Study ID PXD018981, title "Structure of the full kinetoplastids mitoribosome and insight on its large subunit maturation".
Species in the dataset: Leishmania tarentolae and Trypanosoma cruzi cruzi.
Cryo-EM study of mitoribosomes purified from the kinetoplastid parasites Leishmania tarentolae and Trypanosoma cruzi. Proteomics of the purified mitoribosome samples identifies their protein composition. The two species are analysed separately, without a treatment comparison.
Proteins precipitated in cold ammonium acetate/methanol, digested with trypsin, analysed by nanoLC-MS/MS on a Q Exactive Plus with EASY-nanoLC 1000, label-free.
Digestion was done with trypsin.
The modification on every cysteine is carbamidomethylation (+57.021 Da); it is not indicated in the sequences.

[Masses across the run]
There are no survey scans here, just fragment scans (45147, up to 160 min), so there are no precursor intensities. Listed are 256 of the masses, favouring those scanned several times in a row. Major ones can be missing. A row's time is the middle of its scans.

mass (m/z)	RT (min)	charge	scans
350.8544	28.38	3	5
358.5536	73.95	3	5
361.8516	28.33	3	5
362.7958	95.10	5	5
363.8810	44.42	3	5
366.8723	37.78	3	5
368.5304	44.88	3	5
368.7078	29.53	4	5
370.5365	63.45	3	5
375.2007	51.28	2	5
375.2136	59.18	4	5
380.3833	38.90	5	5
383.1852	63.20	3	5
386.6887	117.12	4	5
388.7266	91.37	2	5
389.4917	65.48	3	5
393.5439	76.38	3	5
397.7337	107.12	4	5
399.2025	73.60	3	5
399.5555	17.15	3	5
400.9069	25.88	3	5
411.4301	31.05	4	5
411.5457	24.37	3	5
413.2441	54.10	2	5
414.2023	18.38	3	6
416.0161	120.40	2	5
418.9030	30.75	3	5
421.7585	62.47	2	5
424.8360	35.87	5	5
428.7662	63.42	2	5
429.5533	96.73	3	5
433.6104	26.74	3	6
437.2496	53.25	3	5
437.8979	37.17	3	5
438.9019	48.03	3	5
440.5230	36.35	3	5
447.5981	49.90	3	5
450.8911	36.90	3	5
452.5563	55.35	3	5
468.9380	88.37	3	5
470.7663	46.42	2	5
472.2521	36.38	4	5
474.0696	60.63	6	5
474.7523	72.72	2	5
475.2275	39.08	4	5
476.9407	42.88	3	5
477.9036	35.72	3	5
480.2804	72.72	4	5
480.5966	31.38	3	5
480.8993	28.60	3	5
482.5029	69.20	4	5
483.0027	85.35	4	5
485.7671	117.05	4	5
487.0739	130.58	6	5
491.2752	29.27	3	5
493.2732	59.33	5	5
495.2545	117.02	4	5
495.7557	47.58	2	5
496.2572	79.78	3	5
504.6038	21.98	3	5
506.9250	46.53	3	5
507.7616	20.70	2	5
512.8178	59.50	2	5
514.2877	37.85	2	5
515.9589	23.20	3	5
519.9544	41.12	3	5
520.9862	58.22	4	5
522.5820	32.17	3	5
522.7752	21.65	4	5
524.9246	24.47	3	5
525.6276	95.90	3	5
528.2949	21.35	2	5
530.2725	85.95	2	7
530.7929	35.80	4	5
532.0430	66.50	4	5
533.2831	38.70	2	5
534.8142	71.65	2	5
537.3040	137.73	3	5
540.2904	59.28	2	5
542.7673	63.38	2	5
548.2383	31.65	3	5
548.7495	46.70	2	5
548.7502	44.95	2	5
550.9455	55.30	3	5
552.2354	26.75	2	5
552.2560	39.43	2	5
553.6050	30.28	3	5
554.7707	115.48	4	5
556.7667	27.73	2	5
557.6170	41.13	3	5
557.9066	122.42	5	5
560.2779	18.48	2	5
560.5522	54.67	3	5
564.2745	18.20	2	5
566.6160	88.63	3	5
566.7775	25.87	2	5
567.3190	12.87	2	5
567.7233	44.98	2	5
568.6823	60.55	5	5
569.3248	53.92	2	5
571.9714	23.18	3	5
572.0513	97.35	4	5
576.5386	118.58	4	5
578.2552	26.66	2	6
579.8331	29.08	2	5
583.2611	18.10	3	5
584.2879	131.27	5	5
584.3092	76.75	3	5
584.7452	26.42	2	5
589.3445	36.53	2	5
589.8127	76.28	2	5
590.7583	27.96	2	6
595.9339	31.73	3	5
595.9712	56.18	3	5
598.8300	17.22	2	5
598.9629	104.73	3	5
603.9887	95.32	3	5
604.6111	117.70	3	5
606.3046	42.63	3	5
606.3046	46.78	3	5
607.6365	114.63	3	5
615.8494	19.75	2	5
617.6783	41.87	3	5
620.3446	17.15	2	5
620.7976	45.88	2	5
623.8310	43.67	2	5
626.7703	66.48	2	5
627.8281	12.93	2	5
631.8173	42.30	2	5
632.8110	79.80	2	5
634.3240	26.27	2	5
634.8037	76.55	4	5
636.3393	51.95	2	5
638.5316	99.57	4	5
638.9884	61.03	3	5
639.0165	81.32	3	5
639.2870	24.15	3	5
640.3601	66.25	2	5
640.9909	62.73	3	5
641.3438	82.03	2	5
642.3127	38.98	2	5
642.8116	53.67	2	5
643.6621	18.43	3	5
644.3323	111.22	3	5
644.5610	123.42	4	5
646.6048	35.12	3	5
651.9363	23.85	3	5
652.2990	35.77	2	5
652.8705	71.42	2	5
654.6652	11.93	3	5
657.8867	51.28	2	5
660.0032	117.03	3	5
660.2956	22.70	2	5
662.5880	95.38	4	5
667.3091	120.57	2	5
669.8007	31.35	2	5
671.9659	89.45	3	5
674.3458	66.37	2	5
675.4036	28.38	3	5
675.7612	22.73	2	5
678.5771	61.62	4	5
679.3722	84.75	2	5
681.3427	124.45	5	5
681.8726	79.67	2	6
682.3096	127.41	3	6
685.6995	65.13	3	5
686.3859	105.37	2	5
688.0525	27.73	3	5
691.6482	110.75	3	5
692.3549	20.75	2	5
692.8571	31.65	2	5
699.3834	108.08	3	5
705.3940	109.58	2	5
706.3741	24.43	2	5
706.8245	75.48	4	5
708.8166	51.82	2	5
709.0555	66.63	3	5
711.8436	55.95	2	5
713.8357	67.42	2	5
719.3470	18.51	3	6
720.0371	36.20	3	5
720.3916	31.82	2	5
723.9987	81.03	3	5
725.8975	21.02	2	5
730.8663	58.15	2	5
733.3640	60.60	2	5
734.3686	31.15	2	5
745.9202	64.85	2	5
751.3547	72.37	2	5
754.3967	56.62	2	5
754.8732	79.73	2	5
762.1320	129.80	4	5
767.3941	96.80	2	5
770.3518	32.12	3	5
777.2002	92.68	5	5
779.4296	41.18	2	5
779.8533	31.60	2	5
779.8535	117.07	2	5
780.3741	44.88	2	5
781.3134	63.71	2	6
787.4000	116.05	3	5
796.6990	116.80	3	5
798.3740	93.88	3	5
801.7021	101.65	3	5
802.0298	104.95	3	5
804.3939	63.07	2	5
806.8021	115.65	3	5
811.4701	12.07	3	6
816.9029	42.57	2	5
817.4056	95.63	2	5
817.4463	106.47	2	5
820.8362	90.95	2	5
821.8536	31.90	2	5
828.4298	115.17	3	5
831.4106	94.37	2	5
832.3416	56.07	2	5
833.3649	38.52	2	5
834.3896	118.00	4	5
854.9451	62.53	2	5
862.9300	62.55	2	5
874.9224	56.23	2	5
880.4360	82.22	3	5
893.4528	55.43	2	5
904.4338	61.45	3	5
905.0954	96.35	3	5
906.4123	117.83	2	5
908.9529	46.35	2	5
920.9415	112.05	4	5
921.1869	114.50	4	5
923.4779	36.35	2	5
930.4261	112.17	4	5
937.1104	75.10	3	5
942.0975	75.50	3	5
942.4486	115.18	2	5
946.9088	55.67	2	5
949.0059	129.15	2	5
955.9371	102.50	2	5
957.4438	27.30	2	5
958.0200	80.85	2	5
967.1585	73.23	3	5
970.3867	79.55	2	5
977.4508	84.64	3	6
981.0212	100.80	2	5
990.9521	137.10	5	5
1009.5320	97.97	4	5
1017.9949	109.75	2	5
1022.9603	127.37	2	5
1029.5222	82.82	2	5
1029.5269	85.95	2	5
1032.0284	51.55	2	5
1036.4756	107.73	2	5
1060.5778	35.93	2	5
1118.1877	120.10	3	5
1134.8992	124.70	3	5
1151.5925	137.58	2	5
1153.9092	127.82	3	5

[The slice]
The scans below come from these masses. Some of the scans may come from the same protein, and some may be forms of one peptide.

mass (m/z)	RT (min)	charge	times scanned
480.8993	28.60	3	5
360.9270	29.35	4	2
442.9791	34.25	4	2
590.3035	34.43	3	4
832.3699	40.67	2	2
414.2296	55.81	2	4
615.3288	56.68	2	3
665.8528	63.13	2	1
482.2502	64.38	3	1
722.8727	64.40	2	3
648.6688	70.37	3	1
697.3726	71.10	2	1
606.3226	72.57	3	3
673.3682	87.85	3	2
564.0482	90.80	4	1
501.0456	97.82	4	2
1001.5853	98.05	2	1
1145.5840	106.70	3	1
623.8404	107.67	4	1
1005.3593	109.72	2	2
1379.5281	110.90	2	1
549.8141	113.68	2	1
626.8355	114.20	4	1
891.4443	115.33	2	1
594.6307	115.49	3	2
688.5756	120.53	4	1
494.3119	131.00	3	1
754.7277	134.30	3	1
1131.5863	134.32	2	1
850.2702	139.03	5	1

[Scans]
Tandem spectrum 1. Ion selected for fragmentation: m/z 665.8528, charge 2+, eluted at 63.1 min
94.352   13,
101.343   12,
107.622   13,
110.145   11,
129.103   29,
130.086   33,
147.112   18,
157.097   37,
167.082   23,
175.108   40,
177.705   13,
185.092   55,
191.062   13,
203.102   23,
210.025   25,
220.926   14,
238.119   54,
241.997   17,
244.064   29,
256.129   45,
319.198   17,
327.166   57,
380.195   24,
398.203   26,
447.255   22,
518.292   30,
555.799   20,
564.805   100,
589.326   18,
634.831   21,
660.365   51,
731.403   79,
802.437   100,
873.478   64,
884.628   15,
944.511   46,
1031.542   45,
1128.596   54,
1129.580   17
Best candidate: TTPSAAAAAAAAGTAK (confidence 0.99)
Labelled peaks: 147.112: y1 +K, 319.198: y3 +TA, 447.255: y5 +AG, 518.292: y6 +A, 589.326: y7 +A, 660.365: y8 +A, 731.403: y9 +A, 802.437: y10 +A, 873.478: y11 +A, 944.511: y12 +A, 1031.542: y13 +S, 1128.596: y14 +P, 564.805: y14^2, 203.102: b2 +TT, 129.103: y1-H2O, 130.086: y1-NH3, 555.799: y14-H2O^2, 185.092: b2-H2O, 175.108: a2, 238.119: internal-PSA-H2O, 256.129: internal-PSA, 327.166: internal-PSAA, 398.203: internal-PSAAA

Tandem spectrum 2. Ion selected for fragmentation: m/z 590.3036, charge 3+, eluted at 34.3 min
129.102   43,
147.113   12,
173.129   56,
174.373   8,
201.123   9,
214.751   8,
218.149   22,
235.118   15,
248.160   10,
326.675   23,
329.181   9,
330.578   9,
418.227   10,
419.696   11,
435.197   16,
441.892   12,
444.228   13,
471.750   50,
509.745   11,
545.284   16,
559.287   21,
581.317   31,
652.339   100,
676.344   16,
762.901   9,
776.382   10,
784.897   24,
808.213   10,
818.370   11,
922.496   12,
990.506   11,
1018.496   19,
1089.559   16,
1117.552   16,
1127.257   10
Best candidate: SLKRGQCGMVPHAEAK (confidence 0.90)
Labelled peaks: 147.113: y1 +K, 218.149: y2 +A, 418.227: y4 +AE, 652.339: y6 +PH, 326.675: y6^2, 784.897: y14^2, 201.123: b2 +SL, 444.228: b8^2, 1018.496: b9 +M, 509.745: b9^2, 1117.552: b10 +V, 559.287: b10^2, 676.344: b12^2 +PH, 776.382: b14^2 +AE, 129.102: y1-H2O, 329.181: y3-H2O, 173.129: a2, 1089.559: a10, 235.118: internal-PH, 435.197: internal-PHAE

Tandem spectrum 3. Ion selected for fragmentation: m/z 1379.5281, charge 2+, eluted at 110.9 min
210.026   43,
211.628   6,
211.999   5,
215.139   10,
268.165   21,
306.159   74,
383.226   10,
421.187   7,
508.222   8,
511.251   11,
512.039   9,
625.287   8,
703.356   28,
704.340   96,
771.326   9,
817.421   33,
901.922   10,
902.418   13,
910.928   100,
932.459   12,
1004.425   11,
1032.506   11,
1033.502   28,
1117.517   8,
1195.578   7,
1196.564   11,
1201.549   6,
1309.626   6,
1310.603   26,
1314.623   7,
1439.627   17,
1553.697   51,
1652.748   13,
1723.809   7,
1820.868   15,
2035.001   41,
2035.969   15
Best candidate: not identified

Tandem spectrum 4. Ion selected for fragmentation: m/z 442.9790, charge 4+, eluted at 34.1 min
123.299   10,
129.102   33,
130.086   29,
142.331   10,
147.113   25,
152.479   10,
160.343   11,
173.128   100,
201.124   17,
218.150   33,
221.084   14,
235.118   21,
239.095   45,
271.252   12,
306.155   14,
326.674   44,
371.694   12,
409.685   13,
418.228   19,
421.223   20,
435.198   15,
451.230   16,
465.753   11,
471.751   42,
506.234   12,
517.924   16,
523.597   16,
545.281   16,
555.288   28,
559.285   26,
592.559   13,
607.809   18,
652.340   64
The same neutral mass as scan 2, at another charge and at about the same time. The peaks in common include that scan's b2, b10^2, y1, y2, y4, y6 and y6^2.
Best candidate: SLKRGQCGMVPHAEAK (confidence 0.90)
Labelled peaks: 147.113: y1 +K, 218.150: y2 +A, 418.228: y4 +AE, 555.288: y5 +H, 652.340: y6 +P, 326.674: y6^2, 523.597: y14^3, 421.223: y15^4 +L, 201.124: b2 +SL, 559.285: b10^2, 607.809: b11^2 +P, 451.230: b12^3 +H, 517.924: b14^3 +AE, 129.102: y1-H2O, 130.086: y1-NH3, 173.128: a2, 235.118: internal-PH, 306.155: internal-PHA, 435.198: internal-PHAE, 506.234: internal-PHAEA

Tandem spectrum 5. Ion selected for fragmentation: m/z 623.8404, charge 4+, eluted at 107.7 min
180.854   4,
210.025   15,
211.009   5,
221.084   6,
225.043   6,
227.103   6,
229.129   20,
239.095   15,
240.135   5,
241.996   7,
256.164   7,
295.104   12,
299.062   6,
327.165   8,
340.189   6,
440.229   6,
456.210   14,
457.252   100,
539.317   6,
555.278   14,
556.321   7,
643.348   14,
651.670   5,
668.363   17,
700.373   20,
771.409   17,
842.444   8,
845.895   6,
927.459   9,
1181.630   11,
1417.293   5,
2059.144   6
Best candidate: unassigned

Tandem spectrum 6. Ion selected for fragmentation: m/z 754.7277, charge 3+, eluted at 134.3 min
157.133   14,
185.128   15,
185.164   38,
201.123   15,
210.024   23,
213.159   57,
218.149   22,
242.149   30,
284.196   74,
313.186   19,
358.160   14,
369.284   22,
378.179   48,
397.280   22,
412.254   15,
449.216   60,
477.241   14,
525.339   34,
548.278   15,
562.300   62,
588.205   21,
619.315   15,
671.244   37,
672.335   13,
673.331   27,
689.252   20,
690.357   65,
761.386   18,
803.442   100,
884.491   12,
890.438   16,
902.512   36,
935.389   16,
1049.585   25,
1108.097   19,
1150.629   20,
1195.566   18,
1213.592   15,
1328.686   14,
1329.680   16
Best candidate: VLAIQPSNCETFVLQLACAK (confidence 0.99)
Labelled peaks: 218.149: y2 +AK, 378.179: y3 +C, 449.216: y4 +A, 562.300: y5 +L, 690.357: y6 +Q, 803.442: y7 +L, 902.512: y8 +V, 1049.585: y9 +F, 1150.629: y10 +T, 213.159: b2 +VL, 284.196: b3 +A, 397.280: b4 +I, 525.339: b5 +Q, 1213.592: b11, 201.123: y2-NH3, 673.331: y6-NH3, 1195.566: b11-H2O, 185.164: a2, 369.284: a4, 157.133: internal-LA-CO, 185.128: internal-LA, 242.149: internal-IQ, 313.186: internal-AIQ, 588.205: internal-PSNCE, 689.252: internal-PSNCET

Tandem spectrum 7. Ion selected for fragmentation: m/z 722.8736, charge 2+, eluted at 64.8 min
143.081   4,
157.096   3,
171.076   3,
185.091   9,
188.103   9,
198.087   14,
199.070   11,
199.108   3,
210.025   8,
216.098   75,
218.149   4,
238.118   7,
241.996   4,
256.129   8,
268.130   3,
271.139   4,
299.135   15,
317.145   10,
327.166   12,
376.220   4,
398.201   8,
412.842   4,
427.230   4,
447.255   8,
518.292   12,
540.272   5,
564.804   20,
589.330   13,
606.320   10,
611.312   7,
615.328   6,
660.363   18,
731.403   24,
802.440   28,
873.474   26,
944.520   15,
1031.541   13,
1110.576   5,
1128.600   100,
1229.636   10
Compared with scan 1, the neutral mass is about 114.04 Da heavier. The peaks in common include scan 1's y8, y9, y10, y11, y12, y13, y14 and y14^2. Moved by the same mass: scan 1's b2 to 317.145 (b3 here).
Best candidate: NTTPSAAAAAAAAGTAK (confidence 0.99)
Labelled peaks: 218.149: y2 +AK, 376.220: y4 +GT, 447.255: y5 +A, 518.292: y6 +A, 589.330: y7 +A, 660.363: y8 +A, 731.403: y9 +A, 802.440: y10 +A, 873.474: y11 +A, 944.520: y12 +A, 1031.541: y13 +S, 1128.600: y14 +P, 564.804: y14^2, 1229.636: y15 +T, 615.328: y15^2, 216.098: b2 +NT, 317.145: b3 +T, 606.320: y15-H2O^2, 198.087: b2-H2O, 199.070: b2-NH3, 299.135: b3-H2O, 188.103: a2, 143.081: internal-AA, 157.096: internal-PS-CO, 185.091: internal-PS, 199.108: internal-TP, 238.118: internal-PSA-H2O, 256.129: internal-PSA, 271.139: internal-AAAG, 327.166: internal-PSAA, 398.201: internal-PSAAA

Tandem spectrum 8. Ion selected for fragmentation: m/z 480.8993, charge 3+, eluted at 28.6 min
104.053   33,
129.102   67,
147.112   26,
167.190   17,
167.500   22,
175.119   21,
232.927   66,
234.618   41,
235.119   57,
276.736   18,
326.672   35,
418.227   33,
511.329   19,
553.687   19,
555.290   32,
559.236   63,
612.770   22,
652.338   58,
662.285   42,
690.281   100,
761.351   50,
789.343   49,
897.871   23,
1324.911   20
Relative to scan 4, the neutral mass is about 328.21 Da lighter. Shared peaks include that scan's y1, y4, y5, y6 and y6^2.
Best candidate: RGQCGMVPHAEAK (confidence 0.99)
Labelled peaks: 147.112: y1 +K, 418.227: y4 +AEA, 555.290: y5 +H, 652.338: y6 +P, 326.672: y6^2, 559.236: b5, 690.281: b6 +M, 789.343: b7 +V, 129.102: y1-H2O, 662.285: a6, 761.351: a7, 235.119: internal-PH, 104.053: imm M

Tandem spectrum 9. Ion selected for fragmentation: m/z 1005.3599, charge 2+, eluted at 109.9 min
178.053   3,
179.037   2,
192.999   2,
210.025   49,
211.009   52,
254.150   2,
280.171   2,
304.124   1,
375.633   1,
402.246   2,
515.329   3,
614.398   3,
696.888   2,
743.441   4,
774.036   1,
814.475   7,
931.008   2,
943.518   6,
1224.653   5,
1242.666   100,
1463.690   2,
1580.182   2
Best candidate: none found

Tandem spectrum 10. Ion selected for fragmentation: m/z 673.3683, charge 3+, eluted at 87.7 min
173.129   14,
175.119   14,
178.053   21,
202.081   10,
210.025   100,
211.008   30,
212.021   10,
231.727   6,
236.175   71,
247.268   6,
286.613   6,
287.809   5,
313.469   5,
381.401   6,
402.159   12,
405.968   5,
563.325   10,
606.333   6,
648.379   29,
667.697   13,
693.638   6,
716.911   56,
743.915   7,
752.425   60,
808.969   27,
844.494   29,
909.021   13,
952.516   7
Best candidate: NSEALAHGLLQTGLRPGQR (confidence 0.99)
Labelled peaks: 175.119: y1 +R, 563.325: y10^2, 648.379: y12^2 +GL, 716.911: y13^2 +H, 752.425: y14^2 +A, 808.969: y15^2 +L, 844.494: y16^2 +A, 909.021: y17^2 +E, 952.516: y18^2 +S, 202.081: b2 +NS, 402.159: b4 +EA, 743.915: y14-NH3^2, 667.697: precursor-NH3^3

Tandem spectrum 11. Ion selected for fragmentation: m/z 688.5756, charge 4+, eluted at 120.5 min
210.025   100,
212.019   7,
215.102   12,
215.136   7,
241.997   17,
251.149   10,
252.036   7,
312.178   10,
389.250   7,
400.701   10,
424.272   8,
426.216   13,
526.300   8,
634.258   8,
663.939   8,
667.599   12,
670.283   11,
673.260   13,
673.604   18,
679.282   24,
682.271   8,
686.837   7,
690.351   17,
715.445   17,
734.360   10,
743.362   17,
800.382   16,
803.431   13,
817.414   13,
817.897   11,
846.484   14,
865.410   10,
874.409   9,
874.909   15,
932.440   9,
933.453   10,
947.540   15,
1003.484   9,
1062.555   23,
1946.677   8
Best candidate: KADFDLLLCHTGNFDADQYEHLK as its M+1 isotope (confidence 0.85)
Labelled peaks: 526.300: y4, 817.414: y6 +QY, 932.440: y7 +D, 1003.484: y8 +A, 690.351: b6, 803.431: b7 +L, 743.362: b13^2, 874.409: b15^2 +FD, 400.701: y6-NH3^2, 734.360: b13-H2O^2, 865.410: b15-H2O^2, 874.909: b15^2 isotope

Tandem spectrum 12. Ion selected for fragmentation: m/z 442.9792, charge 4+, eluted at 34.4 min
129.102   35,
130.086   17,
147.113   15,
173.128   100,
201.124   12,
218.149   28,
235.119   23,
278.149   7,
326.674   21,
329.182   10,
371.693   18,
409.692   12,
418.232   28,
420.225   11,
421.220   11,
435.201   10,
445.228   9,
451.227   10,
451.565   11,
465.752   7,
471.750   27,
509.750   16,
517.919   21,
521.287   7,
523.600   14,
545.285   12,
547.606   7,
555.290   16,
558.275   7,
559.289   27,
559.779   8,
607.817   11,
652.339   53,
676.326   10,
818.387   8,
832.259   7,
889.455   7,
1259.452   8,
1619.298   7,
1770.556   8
Same precursor as scan 4 and at about the same time. The peaks in common include that scan's y1, y2, y4, y5, y6, y6^2, y14^3 and y15^4.
Best candidate: SLKRGQCGMVPHAEAK (confidence 0.90)
Labelled peaks: 147.113: y1 +K, 218.149: y2 +A, 418.232: y4 +AE, 555.290: y5 +H, 278.149: y5^2, 652.339: y6 +P, 326.674: y6^2, 523.600: y14^3, 421.220: y15^4 +L, 201.124: b2 +SL, 509.750: b9^2, 559.289: b10^2 +V, 607.817: b11^2 +P, 676.326: b12^2 +H, 451.227: b12^3, 517.919: b14^3 +AE, 129.102: y1-H2O, 130.086: y1-NH3, 329.182: y3-H2O, 173.128: a2, 235.119: internal-PH, 435.201: internal-PHAE, 451.565: b12^3 isotope

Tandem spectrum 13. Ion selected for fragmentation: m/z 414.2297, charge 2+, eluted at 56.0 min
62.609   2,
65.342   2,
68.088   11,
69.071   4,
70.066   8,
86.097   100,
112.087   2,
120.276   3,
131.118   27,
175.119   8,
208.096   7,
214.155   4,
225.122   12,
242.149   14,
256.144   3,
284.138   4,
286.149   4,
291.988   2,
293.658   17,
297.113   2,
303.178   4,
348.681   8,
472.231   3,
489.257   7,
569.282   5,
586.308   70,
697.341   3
Best candidate: no confident match

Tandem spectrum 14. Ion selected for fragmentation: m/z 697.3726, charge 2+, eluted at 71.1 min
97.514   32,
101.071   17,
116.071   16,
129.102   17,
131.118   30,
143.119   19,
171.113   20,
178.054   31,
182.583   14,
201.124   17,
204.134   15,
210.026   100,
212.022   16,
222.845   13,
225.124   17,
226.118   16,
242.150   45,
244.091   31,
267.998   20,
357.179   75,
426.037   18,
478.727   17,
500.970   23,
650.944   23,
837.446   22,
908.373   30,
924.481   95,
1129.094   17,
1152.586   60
Best candidate: IQDISLNDYKGK (confidence 0.90)
Labelled peaks: 204.134: y2 +GK, 837.446: y7, 924.481: y8 +S, 1152.586: y10 +DI, 242.150: b2 +IQ, 357.179: b3 +D, 129.102: y1-H2O, 225.124: b2-NH3, 101.071: imm Q

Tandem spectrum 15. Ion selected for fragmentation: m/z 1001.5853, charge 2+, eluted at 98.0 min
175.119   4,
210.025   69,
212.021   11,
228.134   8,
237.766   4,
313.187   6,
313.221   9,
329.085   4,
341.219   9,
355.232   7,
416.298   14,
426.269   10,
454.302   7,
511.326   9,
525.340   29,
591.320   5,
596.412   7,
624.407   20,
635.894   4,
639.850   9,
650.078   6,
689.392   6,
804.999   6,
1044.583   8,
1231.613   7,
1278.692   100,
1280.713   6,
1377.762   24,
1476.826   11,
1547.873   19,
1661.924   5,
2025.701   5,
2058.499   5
Best candidate: VGALLAVVPHQNISADKLR as its M+1 isotope (confidence 0.99)
Labelled peaks: 175.119: y1 +R, 416.298: y3 +KL, 689.392: y6 +SAD, 1044.583: y9 +QNI, 591.320: y10^2 +H, 1278.692: y11 +P, 639.850: y11^2, 1377.762: y12 +V, 1476.826: y13 +V, 1547.873: y14 +A, 228.134: b3 +VGA, 341.219: b4 +L, 454.302: b5 +L, 525.340: b6 +A, 624.407: b7 +V, 313.221: a4, 596.412: a7, 355.232: internal-GALL

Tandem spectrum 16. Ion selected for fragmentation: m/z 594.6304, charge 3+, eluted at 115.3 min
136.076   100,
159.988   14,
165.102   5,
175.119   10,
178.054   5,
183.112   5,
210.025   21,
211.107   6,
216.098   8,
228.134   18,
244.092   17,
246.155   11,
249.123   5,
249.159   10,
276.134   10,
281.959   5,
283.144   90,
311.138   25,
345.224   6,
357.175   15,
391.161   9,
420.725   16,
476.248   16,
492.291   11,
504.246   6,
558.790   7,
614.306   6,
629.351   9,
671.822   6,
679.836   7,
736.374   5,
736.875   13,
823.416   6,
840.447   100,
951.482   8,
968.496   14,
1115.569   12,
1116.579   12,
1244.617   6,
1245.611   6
Best candidate: FYLNEFQPNHFVAR (confidence 0.99)
Labelled peaks: 175.119: y1 +R, 246.155: y2 +A, 345.224: y3 +V, 492.291: y4 +F, 629.351: y5 +H, 840.447: y7 +PN, 420.725: y7^2, 968.496: y8 +Q, 1115.569: y9 +F, 1244.617: y10 +E, 679.836: y11^2 +N, 736.374: y12^2 +L, 311.138: b2 +FY, 823.416: y7-NH3, 951.482: y8-NH3, 283.144: a2, 216.098: internal-NE-CO, 228.134: internal-LN, 244.092: internal-NE, 276.134: internal-FQ, 357.175: internal-LNE, 391.161: internal-NEF, 504.246: internal-LNEF, 136.076: imm Y, 1116.579: y9 isotope, 1245.611: y10 isotope

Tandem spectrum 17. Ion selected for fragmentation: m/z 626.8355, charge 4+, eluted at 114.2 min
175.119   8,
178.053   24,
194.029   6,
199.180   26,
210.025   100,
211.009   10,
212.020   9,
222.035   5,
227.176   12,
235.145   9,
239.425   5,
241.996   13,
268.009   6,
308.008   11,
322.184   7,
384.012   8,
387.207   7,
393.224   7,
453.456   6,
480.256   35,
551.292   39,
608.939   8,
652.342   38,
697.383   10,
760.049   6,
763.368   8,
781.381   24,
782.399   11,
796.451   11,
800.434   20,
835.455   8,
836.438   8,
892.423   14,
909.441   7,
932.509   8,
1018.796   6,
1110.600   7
Best candidate: LLCGDKLPLKDATAVQETASAFR (confidence 0.99)
Labelled peaks: 175.119: y1 +R, 322.184: y2 +F, 393.224: y3 +A, 480.256: y4 +S, 551.292: y5 +A, 652.342: y6 +T, 781.381: y7 +E, 909.441: y8 +Q, 760.049: y21^3, 227.176: b2 +LL, 387.207: b3 +C, 800.434: b7, 763.368: y7-H2O, 892.423: y8-NH3, 199.180: a2

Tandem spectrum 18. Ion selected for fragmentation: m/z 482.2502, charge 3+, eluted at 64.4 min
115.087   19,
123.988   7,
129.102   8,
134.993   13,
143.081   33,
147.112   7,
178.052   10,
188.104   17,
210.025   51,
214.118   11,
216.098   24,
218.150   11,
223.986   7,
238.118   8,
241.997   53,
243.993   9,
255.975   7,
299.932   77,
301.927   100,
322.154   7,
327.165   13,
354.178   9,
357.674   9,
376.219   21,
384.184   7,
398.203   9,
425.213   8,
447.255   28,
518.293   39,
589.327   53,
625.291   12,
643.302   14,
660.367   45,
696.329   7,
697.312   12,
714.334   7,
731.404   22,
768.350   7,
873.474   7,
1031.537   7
Same neutral mass as scan 7, in a different charge state and at about the same time. The peaks in common include that scan's y4, y5, y6, y7, y8, y9, y11 and y13.
Best candidate: NTTPSAAAAAAAAGTAK (confidence 0.99)
Labelled peaks: 147.112: y1 +K, 218.150: y2 +A, 376.219: y4 +GT, 447.255: y5 +A, 518.293: y6 +A, 589.327: y7 +A, 660.367: y8 +A, 731.404: y9 +A, 873.474: y11 +AA, 1031.537: y13 +SA, 216.098: b2 +NT, 643.302: b7, 714.334: b8 +A, 129.102: y1-H2O, 625.291: b7-H2O, 696.329: b8-H2O, 697.312: b8-NH3, 768.350: b9-NH3, 188.104: a2, 115.087: internal-AA-CO, 143.081: internal-AA, 214.118: internal-AAA, 327.165: internal-PSAA, 398.203: internal-PSAAA

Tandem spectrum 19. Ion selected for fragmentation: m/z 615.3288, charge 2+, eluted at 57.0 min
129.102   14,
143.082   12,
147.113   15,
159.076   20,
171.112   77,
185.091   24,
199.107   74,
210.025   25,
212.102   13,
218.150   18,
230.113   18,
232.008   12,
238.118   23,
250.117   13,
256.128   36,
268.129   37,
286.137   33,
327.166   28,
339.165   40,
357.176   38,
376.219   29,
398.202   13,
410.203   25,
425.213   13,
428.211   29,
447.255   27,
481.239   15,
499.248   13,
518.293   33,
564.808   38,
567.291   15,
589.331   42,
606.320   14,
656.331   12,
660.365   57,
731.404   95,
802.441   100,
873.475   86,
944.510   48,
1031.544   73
Compared with scan 1, this peptide measures about 101.05 Da lighter. Recurring here: that scan's y7, y8, y9, y10, y11, y12, y13 and y14^2. Shifted by that mass: scan 1's y3 to 218.150 (y2 here).
Best candidate: TPSAAAAAAAAGTAK (confidence 0.99)
Labelled peaks: 147.113: y1 +K, 218.150: y2 +A, 376.219: y4 +GT, 447.255: y5 +A, 518.293: y6 +A, 589.331: y7 +A, 660.365: y8 +A, 731.404: y9 +A, 802.441: y10 +A, 873.475: y11 +A, 944.510: y12 +A, 1031.544: y13 +S, 564.808: y14^2 +P, 199.107: b2 +TP, 286.137: b3 +S, 357.176: b4 +A, 428.211: b5 +A, 499.248: b6 +A, 129.102: y1-H2O, 268.129: b3-H2O, 339.165: b4-H2O, 410.203: b5-H2O, 481.239: b6-H2O, 171.112: a2, 606.320: precursor-H2O^2, 143.082: internal-AA, 159.076: internal-SA, 185.091: internal-PS, 212.102: internal-SAA-H2O, 230.113: internal-SAA, 238.118: internal-PSA-H2O, 256.128: internal-PSA, 327.166: internal-PSAA, 398.202: internal-PSAAA

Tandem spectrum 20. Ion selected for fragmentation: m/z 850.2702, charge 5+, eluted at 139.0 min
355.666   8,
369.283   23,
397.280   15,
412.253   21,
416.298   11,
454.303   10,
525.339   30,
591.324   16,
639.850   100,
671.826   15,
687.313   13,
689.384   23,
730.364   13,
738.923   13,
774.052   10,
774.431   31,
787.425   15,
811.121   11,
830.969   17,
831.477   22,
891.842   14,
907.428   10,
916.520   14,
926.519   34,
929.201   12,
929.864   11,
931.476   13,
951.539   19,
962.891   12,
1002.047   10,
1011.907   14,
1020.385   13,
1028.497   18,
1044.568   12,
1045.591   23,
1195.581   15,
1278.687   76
Best candidate: VLAIQPSNCETFVLQLACAKVGALLAVVPHQNISADKLR as its M+3 isotope (confidence 0.90)
Labelled peaks: 416.298: y3 +KLR, 689.384: y6 +SAD, 916.520: y8 +NI, 1044.568: y9 +Q, 591.324: y10^2 +H, 1278.687: y11 +P, 639.850: y11^2, 738.923: y13^2 +VV, 774.431: y14^2 +A, 830.969: y15^2 +L, 951.539: y18^2 +GAL, 811.121: y23^3, 929.201: y26^3 +LQL, 397.280: b4, 525.339: b5 +Q, 1195.581: b11-H2O, 369.283: a4, 454.303: internal-VLQL, 831.477: y15^2 isotope

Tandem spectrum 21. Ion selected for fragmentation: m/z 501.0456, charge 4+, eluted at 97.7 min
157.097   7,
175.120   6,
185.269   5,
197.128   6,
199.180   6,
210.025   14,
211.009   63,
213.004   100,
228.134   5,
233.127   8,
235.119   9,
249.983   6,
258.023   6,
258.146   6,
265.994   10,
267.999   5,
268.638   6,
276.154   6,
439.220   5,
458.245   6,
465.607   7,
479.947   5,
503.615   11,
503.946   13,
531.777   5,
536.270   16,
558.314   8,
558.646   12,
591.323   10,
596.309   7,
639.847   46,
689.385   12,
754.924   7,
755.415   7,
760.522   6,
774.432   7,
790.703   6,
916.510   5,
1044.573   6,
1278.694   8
Best candidate: VGALLAVVPHQNISADKLR (confidence 0.99)
Labelled peaks: 175.120: y1 +R, 689.385: y6, 916.510: y8 +NI, 1044.573: y9 +Q, 591.323: y10^2 +H, 1278.694: y11 +P, 639.847: y11^2, 774.432: y14^2 +AVV, 157.097: b2 +VG, 228.134: b3 +A

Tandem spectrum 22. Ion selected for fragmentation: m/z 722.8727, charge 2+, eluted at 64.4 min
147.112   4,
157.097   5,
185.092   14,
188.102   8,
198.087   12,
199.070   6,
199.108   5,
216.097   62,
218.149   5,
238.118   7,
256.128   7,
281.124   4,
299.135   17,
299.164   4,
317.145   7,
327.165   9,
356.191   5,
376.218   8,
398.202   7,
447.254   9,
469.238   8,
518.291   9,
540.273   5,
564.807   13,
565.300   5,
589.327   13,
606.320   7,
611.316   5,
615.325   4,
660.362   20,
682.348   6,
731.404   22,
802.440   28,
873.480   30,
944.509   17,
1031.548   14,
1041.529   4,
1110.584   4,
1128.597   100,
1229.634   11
The same precursor as scan 7 and at about the same time. The peaks in common include scan 7's y10, y11, y12, y13, y14, y14^2, y15 and y15^2.
Best candidate: NTTPSAAAAAAAAGTAK (confidence 0.99)
Labelled peaks: 147.112: y1 +K, 218.149: y2 +A, 376.218: y4 +GT, 447.254: y5 +A, 518.291: y6 +A, 589.327: y7 +A, 660.362: y8 +A, 731.404: y9 +A, 802.440: y10 +A, 873.480: y11 +A, 944.509: y12 +A, 1031.548: y13 +S, 1128.597: y14 +P, 564.807: y14^2, 1229.634: y15 +T, 615.325: y15^2, 216.097: b2 +NT, 317.145: b3 +T, 1110.584: y14-H2O, 606.320: y15-H2O^2, 198.087: b2-H2O, 199.070: b2-NH3, 299.135: b3-H2O, 188.102: a2, 157.097: internal-PS-CO, 185.092: internal-PS, 199.108: internal-TP, 238.118: internal-PSA-H2O, 256.128: internal-PSA, 327.165: internal-PSAA, 398.202: internal-PSAAA, 469.238: internal-PSAAAA

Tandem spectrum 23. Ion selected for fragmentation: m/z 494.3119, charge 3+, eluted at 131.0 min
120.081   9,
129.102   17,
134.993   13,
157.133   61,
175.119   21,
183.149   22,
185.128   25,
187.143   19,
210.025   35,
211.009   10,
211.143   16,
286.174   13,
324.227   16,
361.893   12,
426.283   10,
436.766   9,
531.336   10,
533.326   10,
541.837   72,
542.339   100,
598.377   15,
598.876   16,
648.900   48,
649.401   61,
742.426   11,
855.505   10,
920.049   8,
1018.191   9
Best candidate: ALTLPLLLDTVRR (confidence 0.99)
Labelled peaks: 175.119: y1 +R, 531.336: y4 +TVR, 436.766: y7^2 +LLD, 541.837: y9^2 +PL, 598.377: y10^2 +L, 648.900: y11^2 +T, 185.128: b2 +AL, 286.174: b3 +T, 742.426: y6-NH3, 855.505: y7-NH3, 533.326: y9-NH3^2, 157.133: a2, 183.149: internal-LP-CO, 211.143: internal-LP, 324.227: internal-LPL, 598.876: y10^2 isotope, 649.401: y11^2 isotope

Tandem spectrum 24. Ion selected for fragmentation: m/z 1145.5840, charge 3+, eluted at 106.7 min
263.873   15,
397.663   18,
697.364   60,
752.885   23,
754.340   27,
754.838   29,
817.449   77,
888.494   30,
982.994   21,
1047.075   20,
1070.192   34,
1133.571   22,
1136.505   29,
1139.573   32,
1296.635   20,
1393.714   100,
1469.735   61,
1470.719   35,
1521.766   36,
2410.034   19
Best candidate: none found

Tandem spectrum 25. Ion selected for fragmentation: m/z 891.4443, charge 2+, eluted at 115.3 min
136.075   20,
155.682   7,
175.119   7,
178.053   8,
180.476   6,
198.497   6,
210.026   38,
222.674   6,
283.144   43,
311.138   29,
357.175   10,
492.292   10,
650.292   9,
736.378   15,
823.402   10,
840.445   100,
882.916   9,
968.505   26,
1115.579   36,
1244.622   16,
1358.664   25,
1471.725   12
Same neutral mass as scan 16, at another charge and at about the same time. Recurring here: scan 16's b2, y1, y4, y7, y8, y9, y10 and y12^2.
Best candidate: FYLNEFQPNHFVAR (confidence 0.99)
Labelled peaks: 175.119: y1 +R, 492.292: y4 +FVA, 840.445: y7 +PNH, 968.505: y8 +Q, 1115.579: y9 +F, 1244.622: y10 +E, 1358.664: y11 +N, 1471.725: y12 +L, 736.378: y12^2, 311.138: b2 +FY, 650.292: b5-NH3, 283.144: a2, 882.916: precursor-NH3^2, 357.175: internal-LNE, 136.075: imm Y

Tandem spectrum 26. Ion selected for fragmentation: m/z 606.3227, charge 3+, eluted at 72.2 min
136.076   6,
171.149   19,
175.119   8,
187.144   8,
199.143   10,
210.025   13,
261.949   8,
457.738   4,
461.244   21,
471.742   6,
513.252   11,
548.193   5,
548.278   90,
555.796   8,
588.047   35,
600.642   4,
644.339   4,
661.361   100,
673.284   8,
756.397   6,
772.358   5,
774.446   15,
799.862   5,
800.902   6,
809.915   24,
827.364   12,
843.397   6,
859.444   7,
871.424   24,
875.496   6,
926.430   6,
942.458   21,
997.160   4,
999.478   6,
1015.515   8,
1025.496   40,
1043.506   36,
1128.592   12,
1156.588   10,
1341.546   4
Best candidate: VVGDRGTADATILSANTR (confidence 0.99)
Labelled peaks: 175.119: y1 +R, 461.244: y4 +ANT, 548.278: y5 +S, 661.361: y6 +L, 774.446: y7 +I, 875.496: y8 +T, 809.915: y16^2, 859.444: y17^2 +V, 199.143: b2 +VV, 756.397: b8, 871.424: b9 +D, 942.458: b10 +A, 1043.506: b11 +T, 1156.588: b12 +I, 644.339: y6-NH3, 800.902: y16-H2O^2, 1025.496: b11-H2O, 513.252: b11-H2O^2, 171.149: a2, 1015.515: a11, 1128.592: a12, 600.642: precursor-NH3^3

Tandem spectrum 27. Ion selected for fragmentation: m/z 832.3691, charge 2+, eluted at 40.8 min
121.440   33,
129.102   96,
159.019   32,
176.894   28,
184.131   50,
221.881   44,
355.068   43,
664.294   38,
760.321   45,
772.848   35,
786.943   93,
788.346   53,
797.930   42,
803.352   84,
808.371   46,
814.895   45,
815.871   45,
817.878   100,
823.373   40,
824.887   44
Best candidate: no reliable match

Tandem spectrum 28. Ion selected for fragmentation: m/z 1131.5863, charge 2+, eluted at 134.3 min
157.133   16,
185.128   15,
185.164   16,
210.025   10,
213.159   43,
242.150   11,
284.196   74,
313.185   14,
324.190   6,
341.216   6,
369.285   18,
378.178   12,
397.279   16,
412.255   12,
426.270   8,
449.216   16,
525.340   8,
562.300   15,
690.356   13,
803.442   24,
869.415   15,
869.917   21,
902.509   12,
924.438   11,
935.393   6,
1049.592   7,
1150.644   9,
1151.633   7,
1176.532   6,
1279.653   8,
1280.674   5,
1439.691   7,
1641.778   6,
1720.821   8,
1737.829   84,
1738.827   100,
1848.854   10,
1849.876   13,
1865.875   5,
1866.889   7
Same neutral mass as scan 6, in a different charge state and at about the same time. The peaks in common include scan 6's b4, b5, y3, y4, y5, y6, y7 and y8.
Best candidate: VLAIQPSNCETFVLQLACAK (confidence 0.99)
Labelled peaks: 378.178: y3 +CAK, 449.216: y4 +A, 562.300: y5 +L, 690.356: y6 +Q, 803.442: y7 +L, 902.509: y8 +V, 1279.653: y11 +ETF, 1439.691: y12 +C, 1737.829: y15 +PSN, 869.415: y15^2, 1865.875: y16 +Q, 213.159: b2 +VL, 284.196: b3 +A, 397.279: b4 +I, 525.340: b5 +Q, 1848.854: y16-NH3, 924.438: y16-H2O^2, 185.164: a2, 369.285: a4, 157.133: internal-LA-CO, 185.128: internal-LA, 242.150: internal-IQ, 313.185: internal-AIQ, 341.216: internal-VLQ, 426.270: internal-LAIQ, 869.917: y15^2 isotope, 1738.827: y15 isotope, 1866.889: y16 isotope

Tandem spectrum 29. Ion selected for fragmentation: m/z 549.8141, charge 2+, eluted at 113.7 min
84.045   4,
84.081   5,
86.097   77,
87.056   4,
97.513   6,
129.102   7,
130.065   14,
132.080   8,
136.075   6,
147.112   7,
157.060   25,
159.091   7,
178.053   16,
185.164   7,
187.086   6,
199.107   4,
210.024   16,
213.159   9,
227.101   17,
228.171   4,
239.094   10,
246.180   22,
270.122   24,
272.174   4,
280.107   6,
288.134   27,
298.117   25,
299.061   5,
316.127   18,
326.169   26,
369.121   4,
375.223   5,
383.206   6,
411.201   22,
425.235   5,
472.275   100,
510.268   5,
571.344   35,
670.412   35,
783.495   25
Best candidate: EWIVVPEVK (confidence 0.99)
Labelled peaks: 147.112: y1 +K, 246.180: y2 +V, 375.223: y3 +E, 472.275: y4 +P, 571.344: y5 +V, 670.412: y6 +V, 783.495: y7 +I, 316.127: b2 +EW, 129.102: y1-H2O, 228.171: y2-H2O, 298.117: b2-H2O, 411.201: b3-H2O, 510.268: b4-H2O, 288.134: a2, 185.164: internal-IV-CO, 199.107: internal-PE-CO, 213.159: internal-IV, 227.101: internal-PE, 326.169: internal-VPE, 425.235: internal-VVPE, 84.045: imm E-H2O, 84.081: imm K-NH3, 86.097: imm L/I, 159.091: imm W

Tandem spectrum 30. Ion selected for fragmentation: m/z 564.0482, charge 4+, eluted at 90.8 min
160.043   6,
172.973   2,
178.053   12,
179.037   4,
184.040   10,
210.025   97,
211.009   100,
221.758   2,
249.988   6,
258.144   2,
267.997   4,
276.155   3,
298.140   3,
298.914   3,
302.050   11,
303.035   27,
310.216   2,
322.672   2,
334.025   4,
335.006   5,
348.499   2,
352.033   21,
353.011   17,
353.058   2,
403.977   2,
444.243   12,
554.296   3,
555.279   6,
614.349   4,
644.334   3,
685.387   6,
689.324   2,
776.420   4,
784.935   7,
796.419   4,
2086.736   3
Best candidate: unidentified

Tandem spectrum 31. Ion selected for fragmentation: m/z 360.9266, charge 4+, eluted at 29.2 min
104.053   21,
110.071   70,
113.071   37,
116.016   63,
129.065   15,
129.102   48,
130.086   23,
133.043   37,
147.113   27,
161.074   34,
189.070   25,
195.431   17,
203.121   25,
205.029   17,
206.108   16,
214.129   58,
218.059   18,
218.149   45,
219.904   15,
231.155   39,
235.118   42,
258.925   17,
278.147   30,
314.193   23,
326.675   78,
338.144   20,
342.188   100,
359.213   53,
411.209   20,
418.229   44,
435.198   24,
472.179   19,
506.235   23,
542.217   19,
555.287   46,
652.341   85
The same neutral mass as scan 8, in a different charge state. Recurring here: scan 8's y1, y4, y5, y6 and y6^2.
Best candidate: RGQCGMVPHAEAK (confidence 0.99)
Labelled peaks: 147.113: y1 +K, 218.149: y2 +A, 418.229: y4 +AE, 555.287: y5 +H, 278.147: y5^2, 652.341: y6 +P, 326.675: y6^2, 214.129: b2 +RG, 342.188: b3 +Q, 129.102: y1-H2O, 130.086: y1-NH3, 542.217: b5-NH3, 314.193: a3, 161.074: internal-GM-CO, 189.070: internal-GM, 218.059: internal-CG, 235.118: internal-PH, 338.144: internal-HAE, 435.198: internal-PHAE, 506.235: internal-PHAEA, 104.053: imm M, 110.071: imm H, 133.043: imm C(cam)

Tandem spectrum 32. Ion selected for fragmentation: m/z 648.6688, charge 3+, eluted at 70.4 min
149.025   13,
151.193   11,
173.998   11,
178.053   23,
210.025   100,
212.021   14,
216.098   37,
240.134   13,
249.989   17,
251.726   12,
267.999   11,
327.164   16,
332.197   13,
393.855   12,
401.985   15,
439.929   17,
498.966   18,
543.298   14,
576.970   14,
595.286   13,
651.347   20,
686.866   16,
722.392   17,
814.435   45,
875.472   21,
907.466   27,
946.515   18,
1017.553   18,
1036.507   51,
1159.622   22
Relative to scan 7, this peptide measures about 499.25 Da heavier. The peaks in common include scan 7's b2. Shifted by that mass, divided by the ion's charge: scan 7's y4 to 875.472 (y10 here), y5 to 946.515 (y11 here), y6 to 1017.553 (y12 here), y8 to 1159.622 (y14 here), y14^2 to 814.435 (y20^2 here).
Best candidate: NTTPSAAAAAAAAGTAKAGAGSR (confidence 0.90)
Labelled peaks: 875.472: y10, 946.515: y11 +A, 1017.553: y12 +A, 1159.622: y14 +AA, 651.347: y16^2 +AA, 686.866: y17^2 +A, 722.392: y18^2 +A, 814.435: y20^2 +PS, 576.970: y21^3 +T, 216.098: b2 +NT

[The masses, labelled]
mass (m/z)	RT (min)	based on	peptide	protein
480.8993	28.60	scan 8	RGQCGMVPHAEAK	AMP-dependent synthetase/ligase domain-containing protein (A0A2V2X0Y5)
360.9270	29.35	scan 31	RGQCGMVPHAEAK	AMP-dependent synthetase/ligase domain-containing protein (A0A2V2X0Y5)
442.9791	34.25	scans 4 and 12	SLKRGQCGMVPHAEAK	AMP-dependent synthetase/ligase domain-containing protein (A0A2V2X0Y5)
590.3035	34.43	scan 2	SLKRGQCGMVPHAEAK	AMP-dependent synthetase/ligase domain-containing protein (A0A2V2X0Y5)
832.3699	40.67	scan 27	no label	-
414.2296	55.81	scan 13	no label	-
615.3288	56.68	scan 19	TPSAAAAAAAAGTAK	AMP-dependent synthetase/ligase domain-containing protein (A0A2V2X0Y5)
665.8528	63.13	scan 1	TTPSAAAAAAAAGTAK	AMP-dependent synthetase/ligase domain-containing protein (A0A2V2X0Y5)
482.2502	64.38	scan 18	NTTPSAAAAAAAAGTAK	AMP-dependent synthetase/ligase domain-containing protein (A0A2V2X0Y5)
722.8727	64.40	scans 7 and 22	NTTPSAAAAAAAAGTAK	AMP-dependent synthetase/ligase domain-containing protein (A0A2V2X0Y5)
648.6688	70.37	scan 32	NTTPSAAAAAAAAGTAKAGAGSR	AMP-dependent synthetase/ligase domain-containing protein (A0A2V2X0Y5)
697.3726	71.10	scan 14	IQDISLNDYKGK	mpx
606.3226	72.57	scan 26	VVGDRGTADATILSANTR	AMP-dependent synthetase/ligase domain-containing protein (A0A2V2X0Y5)
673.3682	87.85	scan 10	NSEALAHGLLQTGLRPGQR	AMP-dependent synthetase/ligase domain-containing protein (A0A2V2X0Y5)
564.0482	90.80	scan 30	no label	-
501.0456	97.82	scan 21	VGALLAVVPHQNISADKLR	AMP-dependent synthetase/ligase domain-containing protein (A0A2V2X0Y5)
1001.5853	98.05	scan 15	VGALLAVVPHQNISADKLR as its M+1 isotope	AMP-dependent synthetase/ligase domain-containing protein (A0A2V2X0Y5)
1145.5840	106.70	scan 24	no label	-
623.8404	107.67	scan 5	no label	-
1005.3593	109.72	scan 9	no label	-
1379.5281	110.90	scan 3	no label	-
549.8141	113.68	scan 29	EWIVVPEVK	AMP-dependent synthetase/ligase domain-containing protein (A0A2V2X0Y5)
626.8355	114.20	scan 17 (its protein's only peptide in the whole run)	LLCGDKLPLKDATAVQETASAFR	Mitochondrial RNA binding complex 1 subunit (A0A7J6YDT2) (rests on one peptide)
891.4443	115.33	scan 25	FYLNEFQPNHFVAR	AMP-dependent synthetase/ligase domain-containing protein (A0A2V2X0Y5)
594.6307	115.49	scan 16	FYLNEFQPNHFVAR	AMP-dependent synthetase/ligase domain-containing protein (A0A2V2X0Y5)
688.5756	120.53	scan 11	KADFDLLLCHTGNFDADQYEHLK as its M+1 isotope	AMP-dependent synthetase/ligase domain-containing protein (A0A2V2X0Y5)
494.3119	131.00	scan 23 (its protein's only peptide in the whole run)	ALTLPLLLDTVRR	Putative RNA editing complex protein (A0A2V2UXP2) (rests on one peptide)
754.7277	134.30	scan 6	VLAIQPSNCETFVLQLACAK	AMP-dependent synthetase/ligase domain-containing protein (A0A2V2X0Y5)
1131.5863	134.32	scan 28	VLAIQPSNCETFVLQLACAK	AMP-dependent synthetase/ligase domain-containing protein (A0A2V2X0Y5)
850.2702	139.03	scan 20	VLAIQPSNCETFVLQLACAKVGALLAVVPHQNISADKLR as its M+3 isotope	AMP-dependent synthetase/ligase domain-containing protein (A0A2V2X0Y5)

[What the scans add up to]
- Scans 1, 2, 4, 6, 7, 8, 10, 11, 12, 15, 16, 18, 19, 20, 21, 22, 25, 26, 28, 29, 31 and 32: 14 peptides of AMP-dependent synthetase/ligase domain-containing protein (C3747_41g67, A0A2V2X0Y5, Trypanosoma cruzi). These scans cover residues 20-42, 95-175, 365-387 and 434-467 of its 520 residues.